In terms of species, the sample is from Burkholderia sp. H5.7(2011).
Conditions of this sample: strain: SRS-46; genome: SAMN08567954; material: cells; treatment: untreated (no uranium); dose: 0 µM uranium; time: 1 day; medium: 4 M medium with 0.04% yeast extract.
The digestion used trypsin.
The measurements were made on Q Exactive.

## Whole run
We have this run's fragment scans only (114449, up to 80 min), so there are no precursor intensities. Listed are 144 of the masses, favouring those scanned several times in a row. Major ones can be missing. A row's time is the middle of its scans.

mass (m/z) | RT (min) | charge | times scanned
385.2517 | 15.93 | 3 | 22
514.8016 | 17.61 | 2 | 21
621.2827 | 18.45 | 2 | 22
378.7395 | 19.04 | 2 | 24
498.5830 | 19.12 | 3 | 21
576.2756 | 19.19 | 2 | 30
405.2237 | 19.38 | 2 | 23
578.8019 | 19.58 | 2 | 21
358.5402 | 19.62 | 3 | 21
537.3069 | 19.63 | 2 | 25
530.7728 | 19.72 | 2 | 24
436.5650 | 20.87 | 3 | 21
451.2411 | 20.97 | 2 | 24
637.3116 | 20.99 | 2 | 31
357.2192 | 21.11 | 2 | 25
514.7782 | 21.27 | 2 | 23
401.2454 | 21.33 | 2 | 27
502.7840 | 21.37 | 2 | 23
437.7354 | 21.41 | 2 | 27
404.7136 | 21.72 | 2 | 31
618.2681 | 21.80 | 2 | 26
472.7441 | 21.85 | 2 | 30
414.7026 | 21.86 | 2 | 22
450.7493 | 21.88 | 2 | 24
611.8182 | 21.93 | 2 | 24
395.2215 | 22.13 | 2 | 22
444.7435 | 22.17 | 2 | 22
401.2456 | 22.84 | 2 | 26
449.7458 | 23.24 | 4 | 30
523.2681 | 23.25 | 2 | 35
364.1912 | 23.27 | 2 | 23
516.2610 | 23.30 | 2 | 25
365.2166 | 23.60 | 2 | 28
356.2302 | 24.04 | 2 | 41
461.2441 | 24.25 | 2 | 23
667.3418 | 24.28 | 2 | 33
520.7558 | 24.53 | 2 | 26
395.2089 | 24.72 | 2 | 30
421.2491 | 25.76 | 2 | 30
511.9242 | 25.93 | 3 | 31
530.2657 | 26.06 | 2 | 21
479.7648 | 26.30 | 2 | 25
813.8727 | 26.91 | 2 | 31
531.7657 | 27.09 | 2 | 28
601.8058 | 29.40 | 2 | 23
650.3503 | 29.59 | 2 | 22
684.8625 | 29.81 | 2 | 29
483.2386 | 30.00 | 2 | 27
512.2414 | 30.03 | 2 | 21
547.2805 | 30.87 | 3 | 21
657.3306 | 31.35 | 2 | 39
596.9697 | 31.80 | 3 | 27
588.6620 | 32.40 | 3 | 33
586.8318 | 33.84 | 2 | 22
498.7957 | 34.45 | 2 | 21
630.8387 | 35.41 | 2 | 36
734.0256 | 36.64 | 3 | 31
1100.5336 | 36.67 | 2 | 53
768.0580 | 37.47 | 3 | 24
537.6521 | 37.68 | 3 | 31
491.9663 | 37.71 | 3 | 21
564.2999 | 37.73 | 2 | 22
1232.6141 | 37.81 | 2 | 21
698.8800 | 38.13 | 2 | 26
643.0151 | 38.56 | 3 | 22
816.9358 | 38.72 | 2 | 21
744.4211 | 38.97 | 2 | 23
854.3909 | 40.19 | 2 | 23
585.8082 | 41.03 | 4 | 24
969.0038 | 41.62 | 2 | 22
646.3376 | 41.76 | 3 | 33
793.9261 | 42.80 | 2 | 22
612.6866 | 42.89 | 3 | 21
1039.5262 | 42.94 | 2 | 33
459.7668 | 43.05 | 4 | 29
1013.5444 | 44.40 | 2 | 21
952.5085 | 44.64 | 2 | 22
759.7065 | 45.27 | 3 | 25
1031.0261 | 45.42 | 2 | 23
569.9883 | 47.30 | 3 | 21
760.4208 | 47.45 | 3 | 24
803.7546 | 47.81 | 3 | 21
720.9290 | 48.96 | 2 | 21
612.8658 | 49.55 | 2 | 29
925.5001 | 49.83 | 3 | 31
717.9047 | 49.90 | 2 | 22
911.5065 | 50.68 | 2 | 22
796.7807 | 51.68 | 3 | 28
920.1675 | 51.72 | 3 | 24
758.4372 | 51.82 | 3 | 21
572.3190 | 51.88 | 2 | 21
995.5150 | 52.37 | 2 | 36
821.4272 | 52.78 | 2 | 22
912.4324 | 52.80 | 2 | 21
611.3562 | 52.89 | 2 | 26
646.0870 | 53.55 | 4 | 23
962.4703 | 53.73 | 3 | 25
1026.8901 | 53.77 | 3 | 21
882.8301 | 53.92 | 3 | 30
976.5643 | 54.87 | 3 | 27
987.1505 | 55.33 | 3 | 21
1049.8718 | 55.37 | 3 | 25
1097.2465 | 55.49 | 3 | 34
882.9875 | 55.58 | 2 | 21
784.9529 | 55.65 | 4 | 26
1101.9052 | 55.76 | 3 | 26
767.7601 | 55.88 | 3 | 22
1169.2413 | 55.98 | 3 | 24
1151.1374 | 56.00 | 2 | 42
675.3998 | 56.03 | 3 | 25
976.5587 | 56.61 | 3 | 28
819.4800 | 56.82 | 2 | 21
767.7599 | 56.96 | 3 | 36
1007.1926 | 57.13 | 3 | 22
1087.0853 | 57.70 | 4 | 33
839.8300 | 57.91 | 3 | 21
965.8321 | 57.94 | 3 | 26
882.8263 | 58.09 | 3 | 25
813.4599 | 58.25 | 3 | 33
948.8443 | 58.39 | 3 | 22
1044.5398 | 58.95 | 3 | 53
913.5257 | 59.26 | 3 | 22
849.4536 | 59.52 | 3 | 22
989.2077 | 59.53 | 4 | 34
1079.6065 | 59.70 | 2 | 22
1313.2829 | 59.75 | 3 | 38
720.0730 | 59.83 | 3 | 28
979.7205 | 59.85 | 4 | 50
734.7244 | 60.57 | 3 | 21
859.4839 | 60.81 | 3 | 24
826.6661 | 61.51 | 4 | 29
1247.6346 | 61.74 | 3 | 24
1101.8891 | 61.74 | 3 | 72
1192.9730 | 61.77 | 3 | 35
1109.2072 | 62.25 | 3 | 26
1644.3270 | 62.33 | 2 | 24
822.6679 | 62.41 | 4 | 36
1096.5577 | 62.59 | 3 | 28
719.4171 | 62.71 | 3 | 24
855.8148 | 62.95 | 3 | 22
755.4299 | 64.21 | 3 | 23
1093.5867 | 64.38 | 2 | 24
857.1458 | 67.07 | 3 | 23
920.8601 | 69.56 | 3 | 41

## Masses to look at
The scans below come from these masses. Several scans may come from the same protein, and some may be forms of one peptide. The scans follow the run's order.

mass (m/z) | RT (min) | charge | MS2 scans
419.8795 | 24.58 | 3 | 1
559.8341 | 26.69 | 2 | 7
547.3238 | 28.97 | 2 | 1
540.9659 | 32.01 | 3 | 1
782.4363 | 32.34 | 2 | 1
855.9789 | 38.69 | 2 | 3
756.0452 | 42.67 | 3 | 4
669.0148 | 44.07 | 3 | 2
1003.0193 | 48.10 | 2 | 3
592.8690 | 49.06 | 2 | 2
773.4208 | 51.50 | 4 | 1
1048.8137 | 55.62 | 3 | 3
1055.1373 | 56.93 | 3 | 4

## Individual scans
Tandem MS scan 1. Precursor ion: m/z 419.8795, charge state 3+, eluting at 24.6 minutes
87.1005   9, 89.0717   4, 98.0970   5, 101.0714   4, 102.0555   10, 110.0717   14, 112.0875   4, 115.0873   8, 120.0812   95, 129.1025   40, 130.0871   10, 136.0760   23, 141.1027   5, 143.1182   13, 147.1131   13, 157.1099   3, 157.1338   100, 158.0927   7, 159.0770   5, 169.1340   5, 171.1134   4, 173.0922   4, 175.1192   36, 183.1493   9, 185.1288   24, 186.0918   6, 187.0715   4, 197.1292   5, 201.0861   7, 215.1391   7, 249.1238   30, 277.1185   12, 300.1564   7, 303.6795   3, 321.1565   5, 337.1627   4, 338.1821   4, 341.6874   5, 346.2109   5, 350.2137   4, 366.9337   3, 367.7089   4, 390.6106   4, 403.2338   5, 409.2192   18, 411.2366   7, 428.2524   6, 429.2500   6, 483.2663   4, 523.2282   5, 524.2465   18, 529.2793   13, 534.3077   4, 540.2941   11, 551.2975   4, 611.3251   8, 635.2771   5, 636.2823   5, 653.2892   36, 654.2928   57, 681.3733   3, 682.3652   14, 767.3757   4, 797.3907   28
Annotation: 147.11: y1, 346.21: y3, 483.27: y4, 540.29: y5, 611.33: y6, 682.37: y7, 341.69: y7^2+, 797.39: y8, 277.12: b2, 129.10: y1-H2O, 130.09: y1-NH3, 249.12: a2, 300.16: internal AID, 337.16: internal HAQ, 101.07: immonium Q, 102.06: immonium E, 110.07: immonium H, 120.08: immonium F
ID: FEAIDAAGHAQK - high, 99%

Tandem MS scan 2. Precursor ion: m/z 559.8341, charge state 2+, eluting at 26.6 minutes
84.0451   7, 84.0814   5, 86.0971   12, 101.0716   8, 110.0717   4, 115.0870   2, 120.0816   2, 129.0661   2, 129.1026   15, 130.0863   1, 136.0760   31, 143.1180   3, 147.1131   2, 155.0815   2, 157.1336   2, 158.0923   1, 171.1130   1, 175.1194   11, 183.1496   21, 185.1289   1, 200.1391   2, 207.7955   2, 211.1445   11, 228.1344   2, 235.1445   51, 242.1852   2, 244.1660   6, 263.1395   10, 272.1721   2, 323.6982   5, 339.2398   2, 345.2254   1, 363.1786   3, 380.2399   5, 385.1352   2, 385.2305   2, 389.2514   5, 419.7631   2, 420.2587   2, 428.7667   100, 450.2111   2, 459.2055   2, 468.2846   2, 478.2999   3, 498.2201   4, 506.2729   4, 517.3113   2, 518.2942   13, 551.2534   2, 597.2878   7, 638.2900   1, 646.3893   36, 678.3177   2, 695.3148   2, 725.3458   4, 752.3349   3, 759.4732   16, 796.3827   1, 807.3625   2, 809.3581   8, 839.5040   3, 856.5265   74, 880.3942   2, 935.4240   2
Annotation: 175.12: y1, 389.25: y3, 518.29: y4, 646.39: y5, 323.70: y5^2+, 759.47: y6, 380.24: y6^2+, 856.53: y7, 428.77: y7^2+, 478.30: y8^2+, 263.14: b2, 158.09: y1-NH3, 839.50: y7-NH3, 419.76: y7-H2O^2+, 235.14: a2, 183.15: internal PL-CO, 211.14: internal PL, 242.19: internal LK, 339.24: internal PLK, 468.28: internal PLKE, 84.05: immonium E-H2O, 84.08: immonium K-NH3, 86.10: immonium L/I, 136.08: immonium Y
ID: YVPLKETIR - high, 99%

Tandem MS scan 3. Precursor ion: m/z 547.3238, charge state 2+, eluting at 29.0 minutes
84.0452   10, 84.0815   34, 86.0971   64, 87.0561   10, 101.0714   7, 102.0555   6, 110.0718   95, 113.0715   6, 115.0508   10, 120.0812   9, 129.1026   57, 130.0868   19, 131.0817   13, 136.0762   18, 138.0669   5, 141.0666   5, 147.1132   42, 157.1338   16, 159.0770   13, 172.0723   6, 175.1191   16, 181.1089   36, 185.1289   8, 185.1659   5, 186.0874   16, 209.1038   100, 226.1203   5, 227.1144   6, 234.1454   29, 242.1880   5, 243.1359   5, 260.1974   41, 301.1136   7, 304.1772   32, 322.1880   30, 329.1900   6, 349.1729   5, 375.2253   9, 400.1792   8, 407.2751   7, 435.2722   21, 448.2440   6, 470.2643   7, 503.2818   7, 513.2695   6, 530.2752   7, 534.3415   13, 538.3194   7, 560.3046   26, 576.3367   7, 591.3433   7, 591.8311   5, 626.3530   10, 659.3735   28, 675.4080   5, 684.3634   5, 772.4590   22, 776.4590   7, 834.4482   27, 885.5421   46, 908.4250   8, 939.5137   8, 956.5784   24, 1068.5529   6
Annotation: 147.11: y1, 260.20: y2, 375.23: y3, 503.28: y5, 560.30: y6, 659.37: y7, 772.46: y8, 885.54: y9, 956.58: y10, 209.10: b2, 322.19: b3, 435.27: b4, 534.34: b5, 834.45: b9, 129.10: y1-H2O, 130.09: y1-NH3, 242.19: y2-H2O, 304.18: b3-H2O, 181.11: a2, 407.28: a4, 538.32: precursor-H2O^2+, 87.06: internal GG-CO, 115.05: internal GG, 157.13: internal AL-CO, 185.13: internal AL, 186.09: internal GGA, 301.11: internal GGAD, 84.08: immonium K-NH3, 86.10: immonium L/I, 110.07: immonium H
ID: HALIVGGADLK - high, 99%

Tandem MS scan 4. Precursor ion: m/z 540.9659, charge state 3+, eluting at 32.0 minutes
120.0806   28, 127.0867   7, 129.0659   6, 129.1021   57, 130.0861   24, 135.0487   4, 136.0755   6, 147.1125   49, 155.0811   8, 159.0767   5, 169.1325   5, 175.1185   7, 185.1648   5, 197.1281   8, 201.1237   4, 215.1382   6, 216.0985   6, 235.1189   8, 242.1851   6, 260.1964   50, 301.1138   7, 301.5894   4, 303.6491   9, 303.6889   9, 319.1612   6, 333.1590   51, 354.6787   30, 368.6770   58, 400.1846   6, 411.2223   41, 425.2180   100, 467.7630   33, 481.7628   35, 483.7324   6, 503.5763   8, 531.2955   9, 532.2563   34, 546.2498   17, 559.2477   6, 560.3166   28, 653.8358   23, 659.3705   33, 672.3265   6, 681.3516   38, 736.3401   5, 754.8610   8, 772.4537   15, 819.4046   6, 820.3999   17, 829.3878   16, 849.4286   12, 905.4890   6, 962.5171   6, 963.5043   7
Annotation: 147.11: y1, 260.20: y2, 659.37: y7, 772.45: y8, 129.07: b2, 333.16: b6^2+, 736.34: b7, 368.68: b7^2+, 849.43: b8, 425.22: b8^2+, 962.52: b9, 481.76: b9^2+, 531.30: b10^2+, 681.35: b14^2+, 129.10: y1-H2O, 130.09: y1-NH3, 242.19: y2-H2O, 301.11: internal GGAD
ID: AGADRH(cam)ALIVGGADLK - low, 45% or AGAD(cam)RHALIVGGADLK - very low, 25%
These differ only in where the modification sits.

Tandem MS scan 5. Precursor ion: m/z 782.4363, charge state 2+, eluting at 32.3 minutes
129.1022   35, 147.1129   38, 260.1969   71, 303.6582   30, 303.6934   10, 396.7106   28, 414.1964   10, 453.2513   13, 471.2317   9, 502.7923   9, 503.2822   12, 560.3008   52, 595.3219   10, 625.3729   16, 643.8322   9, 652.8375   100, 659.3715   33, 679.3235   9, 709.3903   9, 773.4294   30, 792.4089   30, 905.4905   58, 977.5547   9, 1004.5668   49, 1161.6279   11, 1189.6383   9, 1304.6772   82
Against scan 3, the neutral mass is about 470.22 Da heavier. Recurring here: that scan's y1, y2, y5, y6 and y7. Shifted by that mass: scan 3's b2 to 679.32 (b7 here), b3 to 792.41 (b8 here), b4 to 905.49 (b9 here), b5 to 1004.57 (b10 here), b9 to 1304.68 (b14 here).
Annotation: 147.11: y1, 260.20: y2, 503.28: y5, 560.30: y6, 659.37: y7, 625.37: y12^2+, 471.23: b5, 679.32: b7, 792.41: b8, 396.71: b8^2+, 905.49: b9, 453.25: b9^2+, 1004.57: b10, 502.79: b10^2+, 1189.64: b13, 595.32: b13^2+, 1304.68: b14, 652.84: b14^2+, 709.39: b15^2+, 129.10: y1-H2O, 643.83: b14-H2O^2+, 773.43: precursor-H2O^2+
ID: AGADRHALIVGGADLK - high, 99%

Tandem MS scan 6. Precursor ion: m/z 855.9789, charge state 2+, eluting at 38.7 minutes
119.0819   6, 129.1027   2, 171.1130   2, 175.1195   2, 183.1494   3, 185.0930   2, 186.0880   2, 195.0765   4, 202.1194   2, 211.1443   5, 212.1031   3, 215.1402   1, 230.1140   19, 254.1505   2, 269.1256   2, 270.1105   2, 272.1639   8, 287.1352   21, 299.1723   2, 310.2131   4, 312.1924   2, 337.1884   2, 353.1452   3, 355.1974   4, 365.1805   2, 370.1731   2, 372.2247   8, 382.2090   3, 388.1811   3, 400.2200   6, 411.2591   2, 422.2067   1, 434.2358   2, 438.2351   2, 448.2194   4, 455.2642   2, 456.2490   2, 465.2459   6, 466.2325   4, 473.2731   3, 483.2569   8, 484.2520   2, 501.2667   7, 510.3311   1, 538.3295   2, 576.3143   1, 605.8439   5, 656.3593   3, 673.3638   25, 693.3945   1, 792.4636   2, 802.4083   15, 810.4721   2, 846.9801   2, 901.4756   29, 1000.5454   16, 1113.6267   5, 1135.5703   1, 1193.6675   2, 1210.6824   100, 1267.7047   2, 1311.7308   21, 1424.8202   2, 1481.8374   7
Annotation: 175.12: y1, 434.24: y4, 576.31: y6, 673.36: y7, 802.41: y8, 901.48: y9, 1000.55: y10, 1113.63: y11, 1210.68: y12, 605.84: y12^2+, 1311.73: y13, 1424.82: y14, 1481.84: y15, 230.11: b2, 287.14: b3, 400.22: b4, 501.27: b5, 810.47: b8, 212.10: b2-H2O, 269.13: b3-H2O, 270.11: b3-NH3, 382.21: b4-H2O, 483.26: b5-H2O, 693.39: b7-H2O, 792.46: b8-H2O, 202.12: a2, 372.22: a4, 473.27: a5, 171.11: internal GL, 183.15: internal PL-CO, 186.09: internal QG, 211.14: internal PL, 215.14: internal LT, 299.17: internal QGL, 310.21: internal PLV, 312.19: internal LTP, 411.26: internal TPLV
ID: TQGLTPLVVEPAASATR - high, 99%

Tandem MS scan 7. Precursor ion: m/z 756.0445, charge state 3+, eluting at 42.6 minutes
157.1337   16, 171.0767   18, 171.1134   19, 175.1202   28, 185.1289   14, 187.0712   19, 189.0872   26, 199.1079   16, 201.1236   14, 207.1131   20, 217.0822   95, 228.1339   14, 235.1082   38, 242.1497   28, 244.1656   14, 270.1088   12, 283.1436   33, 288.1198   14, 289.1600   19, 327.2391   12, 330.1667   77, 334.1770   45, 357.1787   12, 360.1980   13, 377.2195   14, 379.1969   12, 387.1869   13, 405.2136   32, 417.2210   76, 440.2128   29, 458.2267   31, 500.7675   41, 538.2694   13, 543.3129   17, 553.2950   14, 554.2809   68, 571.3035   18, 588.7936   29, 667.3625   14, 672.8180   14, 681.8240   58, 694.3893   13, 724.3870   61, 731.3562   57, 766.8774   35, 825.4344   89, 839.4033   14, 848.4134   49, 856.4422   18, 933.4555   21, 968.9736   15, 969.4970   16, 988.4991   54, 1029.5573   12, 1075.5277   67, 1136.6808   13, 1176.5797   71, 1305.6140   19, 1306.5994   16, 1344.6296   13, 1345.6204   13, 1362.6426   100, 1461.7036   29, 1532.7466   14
Annotation: 175.12: y1, 289.16: y2, 360.20: y3, 417.22: y4, 554.28: y5, 667.36: y6, 724.39: y7, 825.43: y8, 988.50: y9, 1075.53: y10, 538.27: y10^2+, 1176.58: y11, 588.79: y11^2+, 1305.61: y12, 1362.64: y13, 681.82: y13^2+, 1461.70: y14, 731.36: y14^2+, 1532.75: y15, 766.88: y15^2+, 848.41: y16^2+, 933.46: y18^2+, 968.97: y19^2+, 217.08: b2, 330.17: b3, 458.23: b5, 571.30: b6, 1344.63: y13-H2O, 1345.62: y13-NH3, 672.82: y13-H2O^2+, 839.40: y16-H2O^2+, 440.21: b5-H2O, 553.30: b6-H2O, 189.09: a2, 543.31: a6, 157.13: internal LA-CO, 171.11: internal GL, 185.13: internal LA, 187.07: internal GE, 207.11: internal YA-CO, 228.13: internal AVG, 235.11: internal YA, 242.15: internal LAG, 270.11: internal GET-H2O, 288.12: internal GET, 334.18: internal GLY, 357.18: internal DLAG, 387.19: internal VGET, 405.21: internal AGLY
ID: TDLAGLYAVGETSYTGLHGANR - high, 99%

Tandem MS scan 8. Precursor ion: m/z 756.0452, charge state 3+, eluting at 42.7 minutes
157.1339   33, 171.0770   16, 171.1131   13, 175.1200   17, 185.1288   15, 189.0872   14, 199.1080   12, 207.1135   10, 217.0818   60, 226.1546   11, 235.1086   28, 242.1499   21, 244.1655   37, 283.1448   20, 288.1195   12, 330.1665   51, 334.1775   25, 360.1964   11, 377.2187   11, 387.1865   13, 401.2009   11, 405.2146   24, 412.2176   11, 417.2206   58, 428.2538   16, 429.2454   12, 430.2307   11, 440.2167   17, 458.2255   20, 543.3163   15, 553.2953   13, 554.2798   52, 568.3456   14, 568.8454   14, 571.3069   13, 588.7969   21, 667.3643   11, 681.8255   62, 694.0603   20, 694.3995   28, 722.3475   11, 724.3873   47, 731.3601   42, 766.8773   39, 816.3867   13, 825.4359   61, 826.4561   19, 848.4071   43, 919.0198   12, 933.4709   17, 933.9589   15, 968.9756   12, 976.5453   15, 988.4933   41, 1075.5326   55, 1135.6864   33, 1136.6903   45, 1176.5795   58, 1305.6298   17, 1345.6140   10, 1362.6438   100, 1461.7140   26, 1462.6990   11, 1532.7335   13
Same precursor as scan 7 and at about the same time. The peaks in common include that scan's y13^2+, y14, y14^2+, y15, y15^2+, y16^2+, y18^2+ and y19^2+.
Annotation: 175.12: y1, 360.20: y3, 417.22: y4, 554.28: y5, 667.36: y6, 724.39: y7, 825.44: y8, 988.49: y9, 1075.53: y10, 1176.58: y11, 588.80: y11^2+, 1305.63: y12, 1362.64: y13, 681.83: y13^2+, 1461.71: y14, 731.36: y14^2+, 1532.73: y15, 766.88: y15^2+, 848.41: y16^2+, 933.47: y18^2+, 968.98: y19^2+, 217.08: b2, 330.17: b3, 401.20: b4, 458.23: b5, 571.31: b6, 1345.61: y13-NH3, 722.35: y14-H2O^2+, 440.22: b5-H2O, 553.30: b6-H2O, 189.09: a2, 430.23: a5, 543.32: a6, 157.13: internal LA-CO, 171.11: internal GL, 185.13: internal LA, 207.11: internal YA-CO, 235.11: internal YA, 242.15: internal LAG, 288.12: internal GET, 334.18: internal GLY, 387.19: internal VGET, 405.21: internal AGLY
ID: TDLAGLYAVGETSYTGLHGANR - high, 99%

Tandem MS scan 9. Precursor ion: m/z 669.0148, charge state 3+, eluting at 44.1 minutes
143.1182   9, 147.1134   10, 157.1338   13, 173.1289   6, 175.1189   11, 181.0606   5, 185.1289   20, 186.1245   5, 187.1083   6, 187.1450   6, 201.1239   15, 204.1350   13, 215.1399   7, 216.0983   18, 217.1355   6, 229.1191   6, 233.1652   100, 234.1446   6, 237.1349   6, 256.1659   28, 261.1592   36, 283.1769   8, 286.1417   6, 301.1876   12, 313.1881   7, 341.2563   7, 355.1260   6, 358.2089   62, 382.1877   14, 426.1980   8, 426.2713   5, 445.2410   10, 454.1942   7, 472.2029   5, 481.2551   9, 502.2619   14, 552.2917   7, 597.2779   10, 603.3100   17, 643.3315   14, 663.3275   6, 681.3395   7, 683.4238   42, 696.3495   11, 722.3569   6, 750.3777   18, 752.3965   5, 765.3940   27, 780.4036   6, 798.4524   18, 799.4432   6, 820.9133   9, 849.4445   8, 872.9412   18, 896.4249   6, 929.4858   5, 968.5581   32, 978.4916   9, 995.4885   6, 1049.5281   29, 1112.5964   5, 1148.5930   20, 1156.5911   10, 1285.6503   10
Annotation: none
ID: none found

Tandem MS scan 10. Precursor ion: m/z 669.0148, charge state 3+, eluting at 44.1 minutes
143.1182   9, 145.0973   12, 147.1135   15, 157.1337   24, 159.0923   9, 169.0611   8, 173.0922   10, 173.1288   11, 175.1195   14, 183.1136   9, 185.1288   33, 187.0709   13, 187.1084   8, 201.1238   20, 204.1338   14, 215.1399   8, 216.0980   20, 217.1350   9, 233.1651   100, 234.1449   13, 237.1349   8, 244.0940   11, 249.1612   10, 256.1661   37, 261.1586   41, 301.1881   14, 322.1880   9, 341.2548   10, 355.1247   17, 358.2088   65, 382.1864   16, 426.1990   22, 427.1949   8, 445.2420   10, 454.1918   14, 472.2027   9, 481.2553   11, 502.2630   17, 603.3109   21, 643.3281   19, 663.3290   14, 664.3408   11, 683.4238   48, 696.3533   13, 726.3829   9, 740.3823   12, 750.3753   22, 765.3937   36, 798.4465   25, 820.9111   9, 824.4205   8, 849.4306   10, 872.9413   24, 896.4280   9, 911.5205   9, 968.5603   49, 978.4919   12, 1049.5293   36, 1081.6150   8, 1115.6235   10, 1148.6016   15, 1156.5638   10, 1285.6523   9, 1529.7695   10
Annotation: none
ID: no peptide assigned

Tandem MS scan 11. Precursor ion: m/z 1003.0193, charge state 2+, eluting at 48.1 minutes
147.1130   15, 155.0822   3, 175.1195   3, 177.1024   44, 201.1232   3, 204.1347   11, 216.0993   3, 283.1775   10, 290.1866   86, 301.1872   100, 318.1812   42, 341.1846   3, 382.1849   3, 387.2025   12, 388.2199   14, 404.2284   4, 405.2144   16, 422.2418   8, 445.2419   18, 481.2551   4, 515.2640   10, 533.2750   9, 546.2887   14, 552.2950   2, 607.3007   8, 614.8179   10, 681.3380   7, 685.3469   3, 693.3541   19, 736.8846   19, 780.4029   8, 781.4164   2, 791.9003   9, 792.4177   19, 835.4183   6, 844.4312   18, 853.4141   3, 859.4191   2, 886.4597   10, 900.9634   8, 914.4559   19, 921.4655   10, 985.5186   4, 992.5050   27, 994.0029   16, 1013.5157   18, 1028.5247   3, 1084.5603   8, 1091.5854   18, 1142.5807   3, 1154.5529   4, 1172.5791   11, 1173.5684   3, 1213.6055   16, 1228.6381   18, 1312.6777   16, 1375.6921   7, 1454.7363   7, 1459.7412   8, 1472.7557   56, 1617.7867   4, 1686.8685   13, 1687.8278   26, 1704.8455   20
Annotation: 147.11: y1, 204.13: y2, 301.19: y3, 388.22: y4, 445.24: y5, 546.29: y6, 693.35: y7, 792.42: y8, 921.47: y9, 992.51: y10, 1091.59: y11, 1228.64: y12, 614.82: y12^2+, 1375.69: y13, 1472.76: y14, 736.88: y14^2+, 1687.83: y16, 844.43: y16^2+, 900.96: y17^2+, 318.18: b2, 405.21: b3, 533.28: b4, 914.46: b7, 1013.52: b8, 1084.56: b9, 1213.61: b10, 607.30: b10^2+, 1312.68: b11, 1459.74: b12, 1617.79: b14, 1704.85: b15, 283.18: y3-H2O, 1454.74: y14-H2O, 791.90: y15-H2O^2+, 835.42: y16-H2O^2+, 387.20: b3-H2O, 515.26: b4-H2O, 177.10: a1, 290.19: a2, 886.46: a7, 994.00: precursor-H2O^2+, 155.08: internal PG, 201.12: internal LS, 216.10: internal SQ, 382.18: internal PFH, 481.26: internal PFHV, 552.30: internal PFHVA, 681.34: internal PFHVAE
ID: (cam)-FLSQPFHVAEVFTGSPGK - medium, 75%

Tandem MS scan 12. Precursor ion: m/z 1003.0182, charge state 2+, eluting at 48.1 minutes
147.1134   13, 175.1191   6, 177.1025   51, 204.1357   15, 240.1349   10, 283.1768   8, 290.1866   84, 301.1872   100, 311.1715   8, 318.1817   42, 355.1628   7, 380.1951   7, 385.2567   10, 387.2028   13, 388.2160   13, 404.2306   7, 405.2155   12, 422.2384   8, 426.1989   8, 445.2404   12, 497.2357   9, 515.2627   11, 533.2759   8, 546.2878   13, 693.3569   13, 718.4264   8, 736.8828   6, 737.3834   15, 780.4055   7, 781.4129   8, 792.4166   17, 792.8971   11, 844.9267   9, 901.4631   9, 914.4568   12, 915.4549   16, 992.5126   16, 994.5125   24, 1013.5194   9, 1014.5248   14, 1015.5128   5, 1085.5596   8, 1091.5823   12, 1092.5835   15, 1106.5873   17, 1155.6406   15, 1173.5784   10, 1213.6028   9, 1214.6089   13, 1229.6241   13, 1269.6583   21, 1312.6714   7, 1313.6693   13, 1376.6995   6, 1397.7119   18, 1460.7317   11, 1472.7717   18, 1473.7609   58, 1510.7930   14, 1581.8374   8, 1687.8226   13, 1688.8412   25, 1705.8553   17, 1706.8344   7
Annotation: 147.11: y1, 204.14: y2, 301.19: y3, 388.22: y4, 445.24: y5, 546.29: y6, 693.36: y7, 792.42: y8, 992.51: y10, 1091.58: y11, 1472.77: y14, 736.88: y14^2+, 1687.82: y16, 318.18: b2, 405.22: b3, 533.28: b4, 914.46: b7, 1013.52: b8, 1213.60: b10, 1312.67: b11, 901.46: b16^2+, 283.18: y3-H2O, 387.20: b3-H2O, 515.26: b4-H2O, 177.10: a1, 290.19: a2, 994.51: precursor-NH3^2+, 1092.58: y11 isotope, 1214.61: b10 isotope
ID: (cam)-FLSQPFHVAEVFTGSPGK - medium, 70%

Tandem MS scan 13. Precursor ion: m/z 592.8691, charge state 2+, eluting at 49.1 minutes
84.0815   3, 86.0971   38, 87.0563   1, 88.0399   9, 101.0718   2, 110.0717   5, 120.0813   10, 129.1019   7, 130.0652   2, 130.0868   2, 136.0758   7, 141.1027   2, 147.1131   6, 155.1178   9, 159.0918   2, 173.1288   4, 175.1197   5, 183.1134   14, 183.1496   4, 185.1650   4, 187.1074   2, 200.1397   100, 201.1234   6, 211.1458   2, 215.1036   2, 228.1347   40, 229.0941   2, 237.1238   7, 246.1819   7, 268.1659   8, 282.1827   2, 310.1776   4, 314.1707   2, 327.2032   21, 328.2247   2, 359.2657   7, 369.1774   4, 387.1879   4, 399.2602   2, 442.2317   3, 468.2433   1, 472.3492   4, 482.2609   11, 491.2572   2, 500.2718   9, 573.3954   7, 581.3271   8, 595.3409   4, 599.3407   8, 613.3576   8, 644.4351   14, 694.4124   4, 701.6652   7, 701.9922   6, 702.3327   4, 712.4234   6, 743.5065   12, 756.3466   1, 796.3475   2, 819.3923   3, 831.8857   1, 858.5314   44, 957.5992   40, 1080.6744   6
Annotation: 147.11: y1, 246.18: y2, 359.27: y3, 472.35: y4, 573.40: y5, 644.44: y6, 743.51: y7, 858.53: y8, 957.60: y9, 228.13: b2, 327.20: b3, 442.23: b4, 129.10: y1-H2O, 130.09: y1-NH3, 310.18: b3-NH3, 87.06: a1, 200.14: a2, 187.11: internal VD-CO, 215.10: internal VD, 314.17: internal VDV, 328.22: internal TLI, 387.19: internal DVAT, 399.26: internal ATLI, 84.08: immonium K-NH3, 86.10: immonium L/I, 88.04: immonium D
ID: NLVDVATLIVK - high, 99%

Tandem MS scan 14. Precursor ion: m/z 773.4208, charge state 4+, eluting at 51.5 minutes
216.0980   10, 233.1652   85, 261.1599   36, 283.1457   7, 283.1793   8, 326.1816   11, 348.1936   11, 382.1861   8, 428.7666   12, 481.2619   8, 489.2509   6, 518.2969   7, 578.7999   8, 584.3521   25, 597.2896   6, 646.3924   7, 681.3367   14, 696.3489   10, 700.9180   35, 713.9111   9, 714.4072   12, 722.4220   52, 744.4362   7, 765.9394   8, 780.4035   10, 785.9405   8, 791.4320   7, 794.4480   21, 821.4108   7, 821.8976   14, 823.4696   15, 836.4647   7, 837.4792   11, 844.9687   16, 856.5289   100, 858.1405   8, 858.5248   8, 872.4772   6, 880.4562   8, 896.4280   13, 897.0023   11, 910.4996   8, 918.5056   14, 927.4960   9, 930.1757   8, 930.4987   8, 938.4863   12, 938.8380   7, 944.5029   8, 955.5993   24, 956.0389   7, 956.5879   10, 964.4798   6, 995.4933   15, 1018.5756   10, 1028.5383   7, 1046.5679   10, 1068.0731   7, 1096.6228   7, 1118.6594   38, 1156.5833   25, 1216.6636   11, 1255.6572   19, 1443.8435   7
Compared with scan 2, the neutral mass is about 1972.00 Da heavier. The peaks in common include that scan's y4, y5, y7 and y7^2+.
Annotation: 518.30: y4, 646.39: y5, 856.53: y7, 428.77: y7^2+, 955.60: y8, 1118.66: y9, 1443.84: y12, 722.42: y12^2+, 765.94: y13^2+, 794.45: y14^2+, 844.97: y15^2+, 918.51: y16^2+, 1068.07: y19^2+, 872.48: y23^3+, 261.16: b2, 348.19: b3, 1156.58: b10, 578.80: b10^2+, 1255.66: b11, 713.91: y12-NH3^2+, 785.94: y14-NH3^2+, 836.46: y15-NH3^2+, 938.49: b8-H2O, 233.17: a2, 216.10: internal SQ, 326.18: internal PGK(carb), 382.19: internal PFH, 489.25: internal PGK(carb)Y, 681.34: internal PFHVAE, 714.41: y12-NH3^2+ isotope
ID: FLSQPFHVAEVFTGSPGK(carb)YVPLKETIR - fairly high, 85%

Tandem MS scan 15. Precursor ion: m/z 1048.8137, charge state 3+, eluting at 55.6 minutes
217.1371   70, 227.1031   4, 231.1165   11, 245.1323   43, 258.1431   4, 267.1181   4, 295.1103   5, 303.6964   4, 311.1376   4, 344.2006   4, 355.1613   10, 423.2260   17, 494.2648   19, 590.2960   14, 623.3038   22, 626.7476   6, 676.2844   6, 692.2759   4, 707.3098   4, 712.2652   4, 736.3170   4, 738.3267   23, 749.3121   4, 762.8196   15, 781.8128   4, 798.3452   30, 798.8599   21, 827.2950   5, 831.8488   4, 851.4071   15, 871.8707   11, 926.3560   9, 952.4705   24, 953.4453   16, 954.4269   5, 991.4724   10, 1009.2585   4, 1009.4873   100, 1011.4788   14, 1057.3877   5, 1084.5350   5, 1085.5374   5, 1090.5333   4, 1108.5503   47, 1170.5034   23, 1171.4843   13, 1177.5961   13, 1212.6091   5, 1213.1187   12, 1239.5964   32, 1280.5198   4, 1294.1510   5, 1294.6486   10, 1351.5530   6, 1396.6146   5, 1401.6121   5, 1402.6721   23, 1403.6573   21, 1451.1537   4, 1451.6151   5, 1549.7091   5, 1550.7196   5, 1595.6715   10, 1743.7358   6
Annotation: 423.23: y3, 494.26: y4, 623.30: y5, 738.33: y6, 851.41: y7, 952.47: y8, 1009.49: y9, 1108.55: y10, 1239.60: y11, 1402.67: y12, 1549.71: y13, 245.13: b2, 344.20: b3, 1057.39: b9, 1170.50: b10, 1396.61: b12, 762.82: b13^2+, 1595.67: b14, 798.35: b14^2+, 871.87: b15^2+, 258.14: y2-H2O, 991.47: y9-H2O, 1090.53: y10-H2O, 217.14: a2, 227.10: internal PE, 231.12: internal MV, 267.12: internal YM-CO, 295.11: internal YM, 311.14: internal FY, 355.16: internal PEQ, 1550.72: y13 isotope
ID: MIVDGEC(cam)DHLPEQAFYMVGTIDEAFEK - high, 99%

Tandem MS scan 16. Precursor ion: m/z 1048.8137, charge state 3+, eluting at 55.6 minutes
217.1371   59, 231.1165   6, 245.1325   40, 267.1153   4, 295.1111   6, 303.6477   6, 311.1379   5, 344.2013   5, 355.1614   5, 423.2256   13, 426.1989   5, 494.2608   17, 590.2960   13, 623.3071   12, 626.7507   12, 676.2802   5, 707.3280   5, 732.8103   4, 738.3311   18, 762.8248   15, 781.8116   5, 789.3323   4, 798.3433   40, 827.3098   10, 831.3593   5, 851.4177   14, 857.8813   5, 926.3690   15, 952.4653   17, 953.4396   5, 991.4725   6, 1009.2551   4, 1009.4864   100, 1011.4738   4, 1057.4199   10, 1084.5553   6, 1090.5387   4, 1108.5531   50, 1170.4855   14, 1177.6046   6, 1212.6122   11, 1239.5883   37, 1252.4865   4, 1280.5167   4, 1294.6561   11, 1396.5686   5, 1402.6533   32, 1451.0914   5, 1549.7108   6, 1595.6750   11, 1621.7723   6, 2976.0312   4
The same precursor as scan 15 and at about the same time. The peaks in common include that scan's y6, y7, y8, y9, y10, y11, y12 and y13.
Annotation: 423.23: y3, 494.26: y4, 623.31: y5, 738.33: y6, 851.42: y7, 952.47: y8, 1009.49: y9, 1108.55: y10, 1239.59: y11, 1402.65: y12, 1549.71: y13, 245.13: b2, 344.20: b3, 1057.42: b9, 1170.49: b10, 1396.57: b12, 762.82: b13^2+, 1595.68: b14, 798.34: b14^2+, 303.65: y5-NH3^2+, 991.47: y9-H2O, 1090.54: y10-H2O, 789.33: b14-H2O^2+, 217.14: a2, 231.12: internal MV, 267.12: internal YM-CO, 295.11: internal YM, 311.14: internal FY, 355.16: internal PEQ, 426.20: internal PEQA
ID: MIVDGEC(cam)DHLPEQAFYMVGTIDEAFEK - high, 99%

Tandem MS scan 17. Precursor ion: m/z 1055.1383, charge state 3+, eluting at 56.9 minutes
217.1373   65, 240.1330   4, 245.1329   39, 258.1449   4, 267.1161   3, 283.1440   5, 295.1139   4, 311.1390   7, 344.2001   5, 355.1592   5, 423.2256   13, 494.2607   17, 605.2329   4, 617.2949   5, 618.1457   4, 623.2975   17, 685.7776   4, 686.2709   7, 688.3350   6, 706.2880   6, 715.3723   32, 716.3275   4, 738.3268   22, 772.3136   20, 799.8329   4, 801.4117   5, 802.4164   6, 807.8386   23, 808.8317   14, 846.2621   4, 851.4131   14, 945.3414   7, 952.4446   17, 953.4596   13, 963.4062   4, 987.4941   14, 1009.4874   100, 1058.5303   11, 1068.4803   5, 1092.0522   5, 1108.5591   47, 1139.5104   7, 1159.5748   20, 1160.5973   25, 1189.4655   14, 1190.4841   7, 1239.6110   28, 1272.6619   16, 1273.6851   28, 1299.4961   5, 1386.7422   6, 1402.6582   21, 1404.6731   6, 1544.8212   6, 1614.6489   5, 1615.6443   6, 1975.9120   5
Annotation: 423.23: y3, 494.26: y4, 623.30: y5, 738.33: y6, 851.41: y7, 952.44: y8, 1009.49: y9, 1108.56: y10, 1239.61: y11, 1402.66: y12, 245.13: b2, 344.20: b3, 258.14: y2-H2O, 217.14: a2, 267.12: internal YM-CO, 283.14: internal FY-CO, 295.11: internal YM, 311.14: internal FY, 355.16: internal PEQ
ID: MIVDGEC(cam)DH(ox)LPEQAFYMVGTIDEAFEK selected as M+3 - low, 50% or MIVDGEC(cam)DHLP(ox)EQAFYMVGTIDEAFEK selected as M+3 - very low, 35%
These differ only in where the modification sits.

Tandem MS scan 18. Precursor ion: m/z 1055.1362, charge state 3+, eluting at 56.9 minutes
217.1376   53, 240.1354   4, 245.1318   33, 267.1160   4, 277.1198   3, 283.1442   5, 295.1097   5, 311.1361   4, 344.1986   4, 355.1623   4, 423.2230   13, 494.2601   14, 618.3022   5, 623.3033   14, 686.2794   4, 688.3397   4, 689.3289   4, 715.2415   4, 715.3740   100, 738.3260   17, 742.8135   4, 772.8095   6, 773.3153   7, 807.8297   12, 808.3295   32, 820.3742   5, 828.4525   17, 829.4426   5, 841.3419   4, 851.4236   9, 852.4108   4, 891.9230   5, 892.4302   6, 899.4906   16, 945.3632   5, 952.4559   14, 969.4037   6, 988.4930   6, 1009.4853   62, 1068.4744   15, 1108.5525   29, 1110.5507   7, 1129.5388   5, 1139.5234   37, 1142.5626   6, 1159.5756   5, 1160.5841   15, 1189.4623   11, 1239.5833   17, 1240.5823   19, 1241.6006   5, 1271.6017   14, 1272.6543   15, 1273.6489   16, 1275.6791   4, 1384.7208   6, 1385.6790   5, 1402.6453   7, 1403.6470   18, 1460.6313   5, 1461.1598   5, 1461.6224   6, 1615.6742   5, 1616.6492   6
Annotation: 423.22: y3, 494.26: y4, 623.30: y5, 738.33: y6, 851.42: y7, 952.46: y8, 1009.49: y9, 1108.55: y10, 1239.58: y11, 1402.65: y12, 245.13: b2, 344.20: b3, 217.14: a2, 355.16: internal PEQ, 1240.58: y11 isotope, 1403.65: y12 isotope
ID: MIVDGEC(cam)DH(ox)LPEQAFYMVGTIDEAFEK selected as M+3 - low, 50% or MIVDGEC(cam)DHLP(ox)EQAFYMVGTIDEAFEK selected as M+3 - very low, 35%
These differ only in where the modification sits.

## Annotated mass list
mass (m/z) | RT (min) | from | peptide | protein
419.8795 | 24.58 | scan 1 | FEAIDAAGHAQK | Type II secretion system protein GspF (A0ABD6PVV5)
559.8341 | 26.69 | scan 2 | YVPLKETIR | atpD
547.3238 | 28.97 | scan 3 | HALIVGGADLK | Uncharacterized protein (A0A1B4LPC4)
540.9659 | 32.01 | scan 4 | AGADRH(cam)ALIVGGADLK (only a guess) | Uncharacterized protein (A0A1B4LPC4), if the peptide is right
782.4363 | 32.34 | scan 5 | AGADRHALIVGGADLK | Uncharacterized protein (A0A1B4LPC4)
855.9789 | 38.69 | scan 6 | TQGLTPLVVEPAASATR | Type II secretion system protein GspF (A0ABD6PVV5)
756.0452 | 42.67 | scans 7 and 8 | TDLAGLYAVGETSYTGLHGANR | L-aspartate oxidase (A0AAQ0FI22)
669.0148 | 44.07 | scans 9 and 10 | unknown | -
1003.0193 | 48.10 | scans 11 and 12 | (cam)-FLSQPFHVAEVFTGSPGK (uncertain) | atpD, if the peptide is right
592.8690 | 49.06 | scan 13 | NLVDVATLIVK | L-aspartate oxidase (A0AAQ0FI22)
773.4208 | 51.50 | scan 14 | FLSQPFHVAEVFTGSPGK(carb)YVPLKETIR | atpD
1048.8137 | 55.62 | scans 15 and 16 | MIVDGEC(cam)DHLPEQAFYMVGTIDEAFEK | atpD
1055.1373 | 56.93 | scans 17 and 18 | MIVDGEC(cam)DH(ox)LPEQAFYMVGTIDEAFEK selected as M+3 (site uncertain) | atpD

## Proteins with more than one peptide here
- Scans 1 and 6: 2 peptides of Type II secretion system protein GspF (BGV66_28410, A0ABD6PVV5, Burkholderia ubonensis). These scans cover residues 6-17 and 34-50 of its 405 residues.
- Scans 2, 14, 15, 16, 17 and 18: 3 peptides of ATP synthase subunit beta (atpD, P42468, Burkholderia cepacia). These scans cover residues 402-428 and 432-458 of its 463 residues. Scans 11 and 12 may belong here too.
- Scans 3 and 5: 2 peptides of Uncharacterized protein (WJ35_21710, A0A1B4LPC4, Burkholderia ubonensis). These scans cover residues 22-37 of its 60 residues. Scan 4 may belong here too.
- Scans 7, 8 and 13: 2 peptides of L-aspartate oxidase (DPR02_03045, A0AAQ0FI22, Burkholderia cepacia). These scans cover residues 356-377 and 483-493 of its 528 residues.